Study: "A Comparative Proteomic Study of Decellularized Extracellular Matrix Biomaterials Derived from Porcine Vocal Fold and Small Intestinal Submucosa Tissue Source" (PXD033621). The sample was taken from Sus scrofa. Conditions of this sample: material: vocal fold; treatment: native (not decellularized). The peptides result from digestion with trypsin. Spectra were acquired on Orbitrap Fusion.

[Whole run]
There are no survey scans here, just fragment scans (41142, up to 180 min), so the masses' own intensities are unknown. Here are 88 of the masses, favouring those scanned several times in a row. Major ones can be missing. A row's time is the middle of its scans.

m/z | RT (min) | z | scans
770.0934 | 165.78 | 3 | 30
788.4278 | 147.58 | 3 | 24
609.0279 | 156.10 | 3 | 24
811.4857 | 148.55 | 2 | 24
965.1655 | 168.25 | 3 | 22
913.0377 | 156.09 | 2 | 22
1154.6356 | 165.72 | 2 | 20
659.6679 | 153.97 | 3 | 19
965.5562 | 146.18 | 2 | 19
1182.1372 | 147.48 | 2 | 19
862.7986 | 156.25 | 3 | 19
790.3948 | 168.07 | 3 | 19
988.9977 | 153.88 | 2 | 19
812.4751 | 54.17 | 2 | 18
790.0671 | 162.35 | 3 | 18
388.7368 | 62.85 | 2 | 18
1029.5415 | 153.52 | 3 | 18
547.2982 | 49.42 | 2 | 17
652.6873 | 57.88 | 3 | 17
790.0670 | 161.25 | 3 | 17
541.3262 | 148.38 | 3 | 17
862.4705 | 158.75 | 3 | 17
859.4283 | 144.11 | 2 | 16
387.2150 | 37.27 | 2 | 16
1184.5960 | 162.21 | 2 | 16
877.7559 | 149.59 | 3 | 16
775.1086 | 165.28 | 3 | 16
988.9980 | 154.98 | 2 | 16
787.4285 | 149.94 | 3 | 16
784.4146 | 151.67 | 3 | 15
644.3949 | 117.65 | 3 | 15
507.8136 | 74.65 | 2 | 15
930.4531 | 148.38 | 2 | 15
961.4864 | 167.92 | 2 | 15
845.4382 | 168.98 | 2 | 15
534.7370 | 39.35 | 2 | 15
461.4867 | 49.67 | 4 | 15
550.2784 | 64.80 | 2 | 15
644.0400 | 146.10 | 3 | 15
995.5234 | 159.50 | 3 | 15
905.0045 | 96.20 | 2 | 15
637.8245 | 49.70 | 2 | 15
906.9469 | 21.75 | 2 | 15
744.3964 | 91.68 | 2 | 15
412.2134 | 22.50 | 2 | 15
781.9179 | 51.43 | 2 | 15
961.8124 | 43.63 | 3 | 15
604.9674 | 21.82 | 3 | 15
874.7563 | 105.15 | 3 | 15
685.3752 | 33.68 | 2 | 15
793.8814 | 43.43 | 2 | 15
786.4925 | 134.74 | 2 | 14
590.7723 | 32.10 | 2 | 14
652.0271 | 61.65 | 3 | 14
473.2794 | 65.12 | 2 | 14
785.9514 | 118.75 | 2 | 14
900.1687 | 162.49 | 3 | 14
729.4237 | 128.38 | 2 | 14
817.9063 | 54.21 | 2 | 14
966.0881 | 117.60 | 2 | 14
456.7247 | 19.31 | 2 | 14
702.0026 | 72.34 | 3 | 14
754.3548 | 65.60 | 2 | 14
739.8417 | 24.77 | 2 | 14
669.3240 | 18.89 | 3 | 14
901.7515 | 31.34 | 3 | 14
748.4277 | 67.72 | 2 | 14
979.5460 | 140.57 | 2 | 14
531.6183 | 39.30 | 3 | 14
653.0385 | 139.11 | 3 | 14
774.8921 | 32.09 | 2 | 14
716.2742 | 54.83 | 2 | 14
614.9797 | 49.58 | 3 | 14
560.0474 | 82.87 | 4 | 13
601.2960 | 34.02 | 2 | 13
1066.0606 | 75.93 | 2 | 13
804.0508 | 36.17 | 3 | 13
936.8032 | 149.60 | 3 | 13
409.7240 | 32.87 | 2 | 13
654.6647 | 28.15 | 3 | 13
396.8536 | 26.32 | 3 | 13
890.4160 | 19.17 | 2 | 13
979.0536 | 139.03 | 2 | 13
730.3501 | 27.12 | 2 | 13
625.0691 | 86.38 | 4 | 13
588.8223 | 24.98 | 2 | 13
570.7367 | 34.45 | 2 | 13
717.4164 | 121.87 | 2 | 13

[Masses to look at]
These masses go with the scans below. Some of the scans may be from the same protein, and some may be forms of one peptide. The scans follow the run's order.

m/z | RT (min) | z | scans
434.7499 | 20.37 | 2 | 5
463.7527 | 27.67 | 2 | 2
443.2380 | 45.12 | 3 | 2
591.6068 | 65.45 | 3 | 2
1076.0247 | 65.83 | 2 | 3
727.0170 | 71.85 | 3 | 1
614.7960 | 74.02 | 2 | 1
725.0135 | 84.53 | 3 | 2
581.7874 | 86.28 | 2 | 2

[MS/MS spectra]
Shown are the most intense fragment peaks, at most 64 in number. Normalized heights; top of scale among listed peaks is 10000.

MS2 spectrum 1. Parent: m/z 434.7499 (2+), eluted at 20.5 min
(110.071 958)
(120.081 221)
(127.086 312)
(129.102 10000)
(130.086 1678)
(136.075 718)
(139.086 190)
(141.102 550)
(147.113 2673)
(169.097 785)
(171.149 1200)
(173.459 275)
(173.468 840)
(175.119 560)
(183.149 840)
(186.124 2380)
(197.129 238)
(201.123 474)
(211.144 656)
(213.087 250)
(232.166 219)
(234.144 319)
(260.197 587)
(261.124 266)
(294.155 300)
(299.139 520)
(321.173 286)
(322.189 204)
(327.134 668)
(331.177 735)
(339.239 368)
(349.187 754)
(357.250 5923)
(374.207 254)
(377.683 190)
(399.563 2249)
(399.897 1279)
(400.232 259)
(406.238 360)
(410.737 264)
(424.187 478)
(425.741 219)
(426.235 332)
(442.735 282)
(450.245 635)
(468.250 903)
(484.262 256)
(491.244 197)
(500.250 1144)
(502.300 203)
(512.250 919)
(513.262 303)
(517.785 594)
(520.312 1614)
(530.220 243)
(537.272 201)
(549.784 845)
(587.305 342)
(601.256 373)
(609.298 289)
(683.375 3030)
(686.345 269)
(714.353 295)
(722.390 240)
What each peak is:
ion	m/z
y1 +K	147.113
y2 +L	260.197
y3 +P	357.250
y4 +Y	520.312
y5 +Y	683.375
y6++ +K	406.238
b2 +GK	186.124
b3 +Y	349.187
b4 +Y	512.250
b5 +P	609.298
b6 +L	722.390
y1-H2O	129.102
y1-NH3	130.086
y3-H2O	339.239
y4-H2O	502.300
b2-NH3	169.097
b3-H2O	331.177
prec-H2O++	425.741
prec-NH3++	426.235
internal-PL-CO	183.149
internal-PL	211.144
internal-YP	261.124
internal-YY-CO	299.139
internal-YY	327.134
internal-YPL	374.207
internal-YYP	424.187
internal-YYPL	537.272
Imm-Y	136.075
Hits:
1. GKYYPLK, 99%
Protein: Creatine kinase M-type (CKM, Q5XLD3)

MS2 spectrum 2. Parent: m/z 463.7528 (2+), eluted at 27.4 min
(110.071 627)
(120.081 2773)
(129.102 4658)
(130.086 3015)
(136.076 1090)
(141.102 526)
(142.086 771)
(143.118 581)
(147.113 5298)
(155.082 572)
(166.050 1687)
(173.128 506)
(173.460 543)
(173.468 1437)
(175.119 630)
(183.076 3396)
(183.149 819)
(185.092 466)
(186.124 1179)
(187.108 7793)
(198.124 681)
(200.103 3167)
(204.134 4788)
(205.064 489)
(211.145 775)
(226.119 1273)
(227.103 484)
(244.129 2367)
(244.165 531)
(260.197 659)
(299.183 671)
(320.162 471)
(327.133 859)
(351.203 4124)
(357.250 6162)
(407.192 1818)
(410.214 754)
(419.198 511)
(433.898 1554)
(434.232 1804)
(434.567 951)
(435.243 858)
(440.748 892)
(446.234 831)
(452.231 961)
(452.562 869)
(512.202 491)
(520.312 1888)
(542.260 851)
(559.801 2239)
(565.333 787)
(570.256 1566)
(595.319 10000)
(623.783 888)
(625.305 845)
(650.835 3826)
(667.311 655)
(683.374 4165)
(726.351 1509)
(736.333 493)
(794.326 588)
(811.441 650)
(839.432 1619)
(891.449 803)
Relative to scan 1, this peptide measures about 58.01 Da heavier. The peaks in common include scan 1's y1, y2, y3, y4 and y5. Moved by the same mass, divided by the ion's charge: scan 1's b2 to 244.129, b3 to 407.192, b4 to 570.256, b5 to 667.311, y6++ to 435.243.
What each peak is:
ion	m/z
y1 +K	147.113
y2 +L	260.197
y3 +P	357.250
y4 +Y	520.312
y5 +Y	683.374
y6++ +K(cm)	435.243
b2 +GK(cm)	244.129
b3 +Y	407.192
b4 +Y	570.256
b5 +P	667.311
y1-H2O	129.102
y1-NH3	130.086
b2-H2O	226.119
b2-NH3	227.103
a4	542.260
Imm-Y	136.076
Hits:
1. GK(cm)YYPLK, 75%
Protein: Creatine kinase M-type (CKM, Q5XLD3), if the peptide is right

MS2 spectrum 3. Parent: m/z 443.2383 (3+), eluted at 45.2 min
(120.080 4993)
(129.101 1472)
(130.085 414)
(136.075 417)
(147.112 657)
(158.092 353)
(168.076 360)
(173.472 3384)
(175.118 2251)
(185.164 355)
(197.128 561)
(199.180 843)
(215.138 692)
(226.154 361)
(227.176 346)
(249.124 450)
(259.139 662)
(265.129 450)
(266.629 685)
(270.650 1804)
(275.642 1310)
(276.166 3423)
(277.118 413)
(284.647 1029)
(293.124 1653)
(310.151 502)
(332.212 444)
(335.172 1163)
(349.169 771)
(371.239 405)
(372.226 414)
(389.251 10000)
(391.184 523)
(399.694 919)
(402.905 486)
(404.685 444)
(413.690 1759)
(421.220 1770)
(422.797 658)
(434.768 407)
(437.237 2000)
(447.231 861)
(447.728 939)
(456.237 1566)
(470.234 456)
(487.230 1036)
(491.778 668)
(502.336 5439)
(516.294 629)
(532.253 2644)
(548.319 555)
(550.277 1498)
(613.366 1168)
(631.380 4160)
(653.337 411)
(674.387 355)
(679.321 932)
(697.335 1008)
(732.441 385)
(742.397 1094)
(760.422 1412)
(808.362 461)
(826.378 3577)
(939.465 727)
What each peak is:
ion	m/z
y1 +R	175.118
y2 +T	276.166
y3 +L	389.251
y4 +I	502.336
y5 +E	631.380
y6 +E	760.422
b3 +HPK(cm)	421.220
b4++ +F	284.647
b5 +E	697.335
b5++	349.169
b6 +E	826.378
b6++	413.690
b7 +I	939.465
b7++	470.234
y1-NH3	158.092
y2-NH3	259.139
y3-H2O	371.239
y3-NH3	372.226
y5-H2O	613.366
b4-H2O	550.277
b4-H2O++	275.642
b5-H2O	679.321
b6-H2O	808.362
b6-H2O++	404.685
prec-H2O+++	437.237
internal-LT-H2O	197.128
internal-IL-CO	199.180
internal-LT	215.138
internal-IL	227.176
internal-FE-CO	249.124
internal-FE	277.118
Imm-F	120.080
Hits:
1. HPK(cm)FEEILTR, 30%
Protein: Creatine kinase M-type (CKM, Q5XLD3), if the peptide is right

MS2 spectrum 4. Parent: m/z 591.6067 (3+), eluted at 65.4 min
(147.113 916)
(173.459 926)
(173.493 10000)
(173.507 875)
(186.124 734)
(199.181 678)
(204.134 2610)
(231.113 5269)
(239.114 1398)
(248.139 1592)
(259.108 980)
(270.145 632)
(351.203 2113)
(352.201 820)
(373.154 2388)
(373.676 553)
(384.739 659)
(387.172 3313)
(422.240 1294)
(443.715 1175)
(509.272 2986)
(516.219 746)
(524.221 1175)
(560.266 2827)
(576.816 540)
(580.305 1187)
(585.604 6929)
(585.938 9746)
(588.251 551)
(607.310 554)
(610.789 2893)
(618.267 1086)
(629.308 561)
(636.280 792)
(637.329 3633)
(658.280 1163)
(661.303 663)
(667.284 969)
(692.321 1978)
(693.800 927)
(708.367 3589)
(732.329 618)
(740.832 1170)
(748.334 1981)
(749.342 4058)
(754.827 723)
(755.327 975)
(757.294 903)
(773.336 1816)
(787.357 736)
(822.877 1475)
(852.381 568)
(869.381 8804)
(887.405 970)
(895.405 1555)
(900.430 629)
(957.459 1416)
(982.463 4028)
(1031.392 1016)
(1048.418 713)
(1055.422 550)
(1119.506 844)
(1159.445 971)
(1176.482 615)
What each peak is:
ion	m/z
y1 +K	147.113
y2 +G	204.134
y3 +F	351.203
y4 +A	422.240
y5 +S	509.272
y6 +A	580.305
y7 +G	637.329
y8 +A	708.367
y9 +C(cm)	869.381
y10 +I	982.463
y11++ +H	560.266
y12++ +T	610.789
y13++ +Y	692.321
y14++ +N	749.342
y15++ +F	822.877
y2-H2O	186.124
y14-NH3++	740.832
b2-NH3	259.108
b3-NH3	373.154
b5-H2O	636.280
b6-H2O	773.336
b6-H2O++	387.172
b7-NH3	887.405
b7-H2O++	443.715
b8-NH3	1048.418
b8-H2O++	524.221
b10-NH3	1176.482
b10-H2O++	588.251
b12-H2O++	667.284
a2	248.139
prec-H2O+++	585.604
internal-TH	239.114
internal-NYTH	516.219
prec-H2O+++ 13C	585.938
Hits:
1. QFNYTHIC(cm)AGASAFGK, 99%
Protein: Electron transfer flavoprotein subunit alpha (A0A480V4D8)

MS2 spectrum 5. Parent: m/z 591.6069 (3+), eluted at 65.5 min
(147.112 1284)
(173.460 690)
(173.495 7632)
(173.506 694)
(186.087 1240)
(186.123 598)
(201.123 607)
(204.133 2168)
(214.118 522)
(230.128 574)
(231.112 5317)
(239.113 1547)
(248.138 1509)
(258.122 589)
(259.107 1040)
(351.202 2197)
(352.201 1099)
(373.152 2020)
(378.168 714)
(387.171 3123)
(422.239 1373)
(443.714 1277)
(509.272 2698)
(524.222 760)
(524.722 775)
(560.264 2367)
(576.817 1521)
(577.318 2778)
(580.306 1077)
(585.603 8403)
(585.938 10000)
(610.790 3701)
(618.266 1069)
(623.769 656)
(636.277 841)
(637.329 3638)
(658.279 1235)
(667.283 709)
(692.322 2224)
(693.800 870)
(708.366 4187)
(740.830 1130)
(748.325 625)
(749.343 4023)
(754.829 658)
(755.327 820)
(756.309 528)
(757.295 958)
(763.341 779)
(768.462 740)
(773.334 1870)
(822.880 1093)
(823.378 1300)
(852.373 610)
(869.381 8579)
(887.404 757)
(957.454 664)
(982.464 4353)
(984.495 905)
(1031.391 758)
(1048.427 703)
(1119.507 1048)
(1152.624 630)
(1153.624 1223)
The same precursor as scan 4 and at about the same time. The peaks in common include scan 4's y8, y9, y10, y11++, y12++, y13++, y14++ and y15++.
What each peak is:
ion	m/z
y1 +K	147.112
y2 +G	204.133
y3 +F	351.202
y4 +A	422.239
y5 +S	509.272
y6 +A	580.306
y7 +G	637.329
y8 +A	708.366
y9 +C(cm)	869.381
y10 +I	982.464
y11++ +H	560.264
y12++ +T	610.790
y13++ +Y	692.322
y14++ +N	749.343
y15++ +F	822.880
y2-H2O	186.123
y14-NH3++	740.830
b2-H2O	258.122
b2-NH3	259.107
b3-NH3	373.152
b5-H2O	636.277
b6-H2O	773.334
b6-H2O++	387.171
b7-NH3	887.404
b7-H2O++	443.714
b8-NH3	1048.427
b8-H2O++	524.222
b11-H2O++	623.769
b12-H2O++	667.283
a2	248.138
prec-H2O+++	585.603
internal-TH	239.113
b8-H2O++ 13C	524.722
prec-H2O+++ 13C	585.938
y15++ 13C	823.378
Hits:
1. QFNYTHIC(cm)AGASAFGK, 99%
Protein: Electron transfer flavoprotein subunit alpha (A0A480V4D8)

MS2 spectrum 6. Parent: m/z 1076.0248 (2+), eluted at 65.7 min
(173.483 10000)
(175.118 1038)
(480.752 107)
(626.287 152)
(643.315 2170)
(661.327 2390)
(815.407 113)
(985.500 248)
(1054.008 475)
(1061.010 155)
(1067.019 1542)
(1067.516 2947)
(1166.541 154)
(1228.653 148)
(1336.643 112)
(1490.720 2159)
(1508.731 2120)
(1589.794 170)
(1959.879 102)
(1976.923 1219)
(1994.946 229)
What each peak is:
ion	m/z
y1 +R	175.118
y6	661.327
y11	1166.541
y13 +AV	1336.643
y15 +TA	1508.731
y21	1994.946
b7	643.315
b9 +TA	815.407
b11 +AV	985.500
b16	1490.720
b17 +V	1589.794
b21	1976.923
b7-NH3	626.287
b21-NH3	1959.879
prec-H2O++	1067.019
prec-NH3++	1067.516
Hits:
1. RGTGGVDTAAVGSVFDVSNADR, 90%
Protein: Creatine kinase M-type (CKM, Q5XLD3)

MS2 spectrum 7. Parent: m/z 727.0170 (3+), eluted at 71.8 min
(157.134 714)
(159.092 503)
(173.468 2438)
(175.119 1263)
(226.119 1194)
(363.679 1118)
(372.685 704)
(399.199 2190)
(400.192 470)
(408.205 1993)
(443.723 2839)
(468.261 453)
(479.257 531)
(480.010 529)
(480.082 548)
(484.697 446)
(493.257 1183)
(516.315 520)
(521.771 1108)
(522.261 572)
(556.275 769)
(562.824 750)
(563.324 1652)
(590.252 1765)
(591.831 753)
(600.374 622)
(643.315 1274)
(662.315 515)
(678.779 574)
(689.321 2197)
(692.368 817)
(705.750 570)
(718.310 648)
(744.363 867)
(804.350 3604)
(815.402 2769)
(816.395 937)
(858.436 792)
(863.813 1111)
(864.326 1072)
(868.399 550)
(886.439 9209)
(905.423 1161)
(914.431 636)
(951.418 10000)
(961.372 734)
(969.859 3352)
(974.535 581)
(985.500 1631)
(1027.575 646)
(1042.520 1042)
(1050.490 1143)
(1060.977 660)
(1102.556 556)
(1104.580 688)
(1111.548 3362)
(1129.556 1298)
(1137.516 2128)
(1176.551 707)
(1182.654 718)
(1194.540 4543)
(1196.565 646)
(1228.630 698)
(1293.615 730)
Relative to scan 6, this peptide measures about 27.99 Da heavier. Recurring here: that scan's b7, b9, b11 and y1. Moved by the same mass: scan 6's y6 to 689.321, y11 to 1194.540.
What each peak is:
ion	m/z
y1 +R	175.119
y5	590.252
y6 +V	689.321
y7 +D	804.350
y8 +F	951.418
y9 +V	1050.490
y10 +S	1137.516
y11 +G	1194.540
y12 +V	1293.615
b7	643.315
b8 +T	744.363
b8++	372.685
b9 +A	815.402
b9++	408.205
b10 +A	886.439
b10++	443.723
b11 +V	985.500
b11++	493.257
b12 +G	1042.520
b12++	521.771
b13 +S	1129.556
b14 +V	1228.630
b8-H2O++	363.679
b9-H2O++	399.199
b13-H2O	1111.548
b13-H2O++	556.275
Hits:
1. RGTGGVDTAAVGSVFDVS(fo)NADR, 85%
Protein: Creatine kinase M-type (CKM, Q5XLD3)

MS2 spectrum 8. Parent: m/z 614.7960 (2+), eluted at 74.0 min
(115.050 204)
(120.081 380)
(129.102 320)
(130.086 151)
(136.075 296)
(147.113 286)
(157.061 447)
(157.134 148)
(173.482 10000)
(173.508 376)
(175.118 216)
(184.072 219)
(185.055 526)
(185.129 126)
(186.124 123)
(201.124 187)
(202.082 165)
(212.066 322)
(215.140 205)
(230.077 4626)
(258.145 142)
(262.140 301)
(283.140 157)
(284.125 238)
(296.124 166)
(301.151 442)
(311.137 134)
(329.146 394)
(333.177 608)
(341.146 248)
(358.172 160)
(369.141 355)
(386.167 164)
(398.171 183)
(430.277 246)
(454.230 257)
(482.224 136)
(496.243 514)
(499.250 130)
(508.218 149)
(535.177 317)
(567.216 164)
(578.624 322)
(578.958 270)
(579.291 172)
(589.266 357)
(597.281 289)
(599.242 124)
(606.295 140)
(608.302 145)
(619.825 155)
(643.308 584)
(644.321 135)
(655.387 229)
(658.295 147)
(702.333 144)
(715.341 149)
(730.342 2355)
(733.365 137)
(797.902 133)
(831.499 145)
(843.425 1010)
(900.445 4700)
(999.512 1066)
What each peak is:
ion	m/z
y1 +K	147.113
y2 +D	262.140
y3 +A	333.177
y4 +Y	496.243
y5 +F	643.308
y6 +S	730.342
y7 +L	843.425
y8 +G	900.445
y9 +V	999.512
b2 +NN(deam)	230.077
b3 +V	329.146
b4 +G	386.167
b5 +L	499.250
y1-H2O	129.102
y1-NH3	130.086
b2-H2O	212.066
b3-H2O	311.137
b4-NH3	369.141
b5-NH3	482.224
b7-H2O	715.341
a2	202.082
a3	301.151
a4	358.172
internal-LS	201.124
internal-GLS	258.145
internal-SFY	398.171
Imm-F	120.081
Imm-Y	136.075
Hits:
1. NN(deam)VGLSFYADK, 85%
2. N(deam)NVGLSFYADK, 10%
The peaks do not settle the modification site.
Protein: Alpha-1-acid glycoprotein (A0A480W4S2)

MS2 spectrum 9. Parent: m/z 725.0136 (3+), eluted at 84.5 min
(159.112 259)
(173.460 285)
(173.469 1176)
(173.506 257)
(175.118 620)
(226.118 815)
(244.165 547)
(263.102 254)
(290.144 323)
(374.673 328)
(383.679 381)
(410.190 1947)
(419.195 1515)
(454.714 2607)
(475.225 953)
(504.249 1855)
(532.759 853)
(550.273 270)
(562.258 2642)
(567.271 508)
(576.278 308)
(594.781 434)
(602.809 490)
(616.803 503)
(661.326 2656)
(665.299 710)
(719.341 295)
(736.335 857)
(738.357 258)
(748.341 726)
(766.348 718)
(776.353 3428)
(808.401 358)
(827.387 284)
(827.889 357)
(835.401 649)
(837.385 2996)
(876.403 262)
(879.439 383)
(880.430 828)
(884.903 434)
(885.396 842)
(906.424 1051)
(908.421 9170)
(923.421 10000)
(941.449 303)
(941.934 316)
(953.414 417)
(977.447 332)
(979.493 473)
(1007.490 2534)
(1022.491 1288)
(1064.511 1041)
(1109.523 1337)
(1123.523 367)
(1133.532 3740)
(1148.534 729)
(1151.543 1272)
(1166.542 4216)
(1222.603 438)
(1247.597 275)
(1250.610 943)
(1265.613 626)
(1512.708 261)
Against scan 6, the neutral mass is about 21.98 Da heavier. The peaks in common include scan 6's y1, y6 and y11. Moved by the same mass: scan 6's b7 to 665.299, b9 to 837.385, b11 to 1007.490, b16 to 1512.708.
What each peak is:
ion	m/z
y1 +R	175.118
y2 +D	290.144
y4 +NA	475.225
y5 +S	562.258
y6 +V	661.326
y7 +D	776.353
y8 +F	923.421
y9 +V	1022.491
y10 +S	1109.523
y11 +G	1166.542
y12 +V	1265.613
b7	665.299
b8 +T	766.348
b8++	383.679
b9 +A	837.385
b9++	419.195
b10 +A	908.421
b10++	454.714
b11 +V	1007.490
b11++	504.249
b12 +G	1064.511
b12++	532.759
b13 +S	1151.543
b13++	576.278
b14 +V	1250.610
b16 +FD	1512.708
y11-H2O	1148.534
y12-H2O	1247.597
b8-H2O	748.341
b8-H2O++	374.673
b9-H2O++	410.190
b13-H2O	1133.532
b13-H2O++	567.271
b14-H2O++	616.803
a8	738.357
a10	880.430
a11	979.493
prec-NH3+++	719.341
internal-FD	263.102
Hits:
1. RGTGGVDTAAVGSVFDVSNADR and a sodium ion in place of a proton (+21.982 Da), position not fixed by the fragments, 90%
Protein: Creatine kinase M-type (CKM, Q5XLD3)

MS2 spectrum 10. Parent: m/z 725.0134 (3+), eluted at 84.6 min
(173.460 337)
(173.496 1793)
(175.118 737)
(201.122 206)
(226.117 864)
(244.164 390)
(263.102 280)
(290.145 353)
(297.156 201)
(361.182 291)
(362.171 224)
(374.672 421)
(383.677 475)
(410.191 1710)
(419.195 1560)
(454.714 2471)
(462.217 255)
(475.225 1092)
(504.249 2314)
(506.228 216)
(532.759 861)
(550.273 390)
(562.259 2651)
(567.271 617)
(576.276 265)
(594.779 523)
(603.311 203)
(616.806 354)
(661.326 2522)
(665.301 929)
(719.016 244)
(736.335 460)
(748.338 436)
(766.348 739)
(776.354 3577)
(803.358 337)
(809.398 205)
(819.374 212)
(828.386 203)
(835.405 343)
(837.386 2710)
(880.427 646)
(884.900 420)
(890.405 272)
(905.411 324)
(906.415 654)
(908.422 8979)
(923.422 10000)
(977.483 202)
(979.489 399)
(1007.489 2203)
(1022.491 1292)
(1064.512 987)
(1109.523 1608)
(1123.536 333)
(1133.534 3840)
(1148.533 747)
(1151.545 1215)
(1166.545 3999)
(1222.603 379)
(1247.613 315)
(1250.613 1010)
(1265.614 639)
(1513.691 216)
Same precursor as scan 9 and at about the same time. Shared peaks include scan 9's y5, y6, y7, y8, y9, y10, y11 and y12.
What each peak is:
ion	m/z
y1 +R	175.118
y2 +D	290.145
y3 +A	361.182
y4 +N	475.225
y5 +S	562.259
y6 +V	661.326
y7 +D	776.354
y8 +F	923.422
y8++	462.217
y9 +V	1022.491
y10 +S	1109.523
y11 +G	1166.545
y12 +V	1265.614
b7	665.301
b8 +T	766.348
b8++	383.677
b9 +A	837.386
b9++	419.195
b10 +A	908.422
b10++	454.714
b11 +V	1007.489
b11++	504.249
b12 +G	1064.512
b12++	532.759
b13 +S	1151.545
b13++	576.276
b14 +V	1250.613
y8-H2O	905.411
y11-H2O	1148.533
y12-H2O	1247.613
b8-H2O	748.338
b8-H2O++	374.672
b9-H2O	819.374
b9-H2O++	410.191
b10-H2O	890.405
b13-H2O	1133.534
b13-H2O++	567.271
b14-H2O++	616.806
a10	880.427
a11	979.489
prec-H2O+++	719.016
internal-FD	263.102
internal-VFD	362.171
Hits:
1. RGTGGVDTAAVGSVFDVSNADR with a sodium ion in place of a proton (+21.982 Da) (unlocalised), 90%
Protein: Creatine kinase M-type (CKM, Q5XLD3)

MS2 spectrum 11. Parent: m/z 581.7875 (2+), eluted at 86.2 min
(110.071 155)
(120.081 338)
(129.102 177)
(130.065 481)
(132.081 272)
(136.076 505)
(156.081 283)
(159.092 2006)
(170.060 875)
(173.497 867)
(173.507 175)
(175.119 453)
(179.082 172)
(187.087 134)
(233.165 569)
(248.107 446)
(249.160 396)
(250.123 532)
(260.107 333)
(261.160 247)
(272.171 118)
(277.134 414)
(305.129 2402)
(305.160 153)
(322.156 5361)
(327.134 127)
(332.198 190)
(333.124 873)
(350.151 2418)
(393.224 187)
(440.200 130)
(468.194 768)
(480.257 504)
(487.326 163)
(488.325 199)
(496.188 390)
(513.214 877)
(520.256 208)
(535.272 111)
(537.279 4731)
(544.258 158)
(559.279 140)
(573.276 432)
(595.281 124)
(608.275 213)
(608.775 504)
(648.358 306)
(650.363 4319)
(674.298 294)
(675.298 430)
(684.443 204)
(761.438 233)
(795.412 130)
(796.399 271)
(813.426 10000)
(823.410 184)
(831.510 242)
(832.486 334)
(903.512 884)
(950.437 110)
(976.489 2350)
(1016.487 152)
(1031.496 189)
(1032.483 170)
What each peak is:
ion	m/z
y1 +R	175.119
y3 +AF	393.224
y4 +S	480.257
y5 +G	537.279
y6 +I	650.363
y7 +Y	813.426
y8 +Y	976.489
b2 +WY	350.151
b3 +Y	513.214
y2-NH3	305.160
y5-NH3	520.256
y7-H2O	795.412
y7-NH3	796.399
a2	322.156
prec-NH3++	573.276
internal-YY	327.134
Imm-F	120.081
Imm-Y	136.076
Imm-W	159.092
Hits:
1. WYYIGSAFR, 99%
Protein: Alpha-1-acid glycoprotein (A0A480W4S2)

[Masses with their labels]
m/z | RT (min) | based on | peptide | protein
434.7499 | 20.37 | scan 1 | GKYYPLK | CKM
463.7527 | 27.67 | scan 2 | GK(cm)YYPLK (uncertain) | CKM, if the peptide is right
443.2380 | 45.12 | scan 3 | HPK(cm)FEEILTR (only a guess) | CKM, if the peptide is right
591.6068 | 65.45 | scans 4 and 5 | QFNYTHIC(cm)AGASAFGK | Electron transfer flavoprotein subunit alpha (A0A480V4D8)
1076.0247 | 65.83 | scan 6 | RGTGGVDTAAVGSVFDVSNADR | CKM
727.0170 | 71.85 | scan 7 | RGTGGVDTAAVGSVFDVS(fo)NADR | CKM
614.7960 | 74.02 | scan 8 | NN(deam)VGLSFYADK (site uncertain) | Alpha-1-acid glycoprotein (A0A480W4S2)
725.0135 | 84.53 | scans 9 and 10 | RGTGGVDTAAVGSVFDVSNADR, carrying a sodium ion in place of a proton (+21.982 Da) at an undetermined site | CKM
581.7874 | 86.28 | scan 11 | WYYIGSAFR | Alpha-1-acid glycoprotein (A0A480W4S2)

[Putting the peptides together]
- Scans 1, 6, 7, 9 and 10: 2 peptides of Creatine kinase M-type (CKM, Q5XLD3). These scans cover residues 171-177 and 320-341 of its 381 residues. Scans 2 and 3 may belong here too.
- Scans 8 and 11: 2 peptides of Alpha-1-acid glycoprotein (A0A480W4S2). These scans cover residues 43-51 and 138-148 of its 203 residues.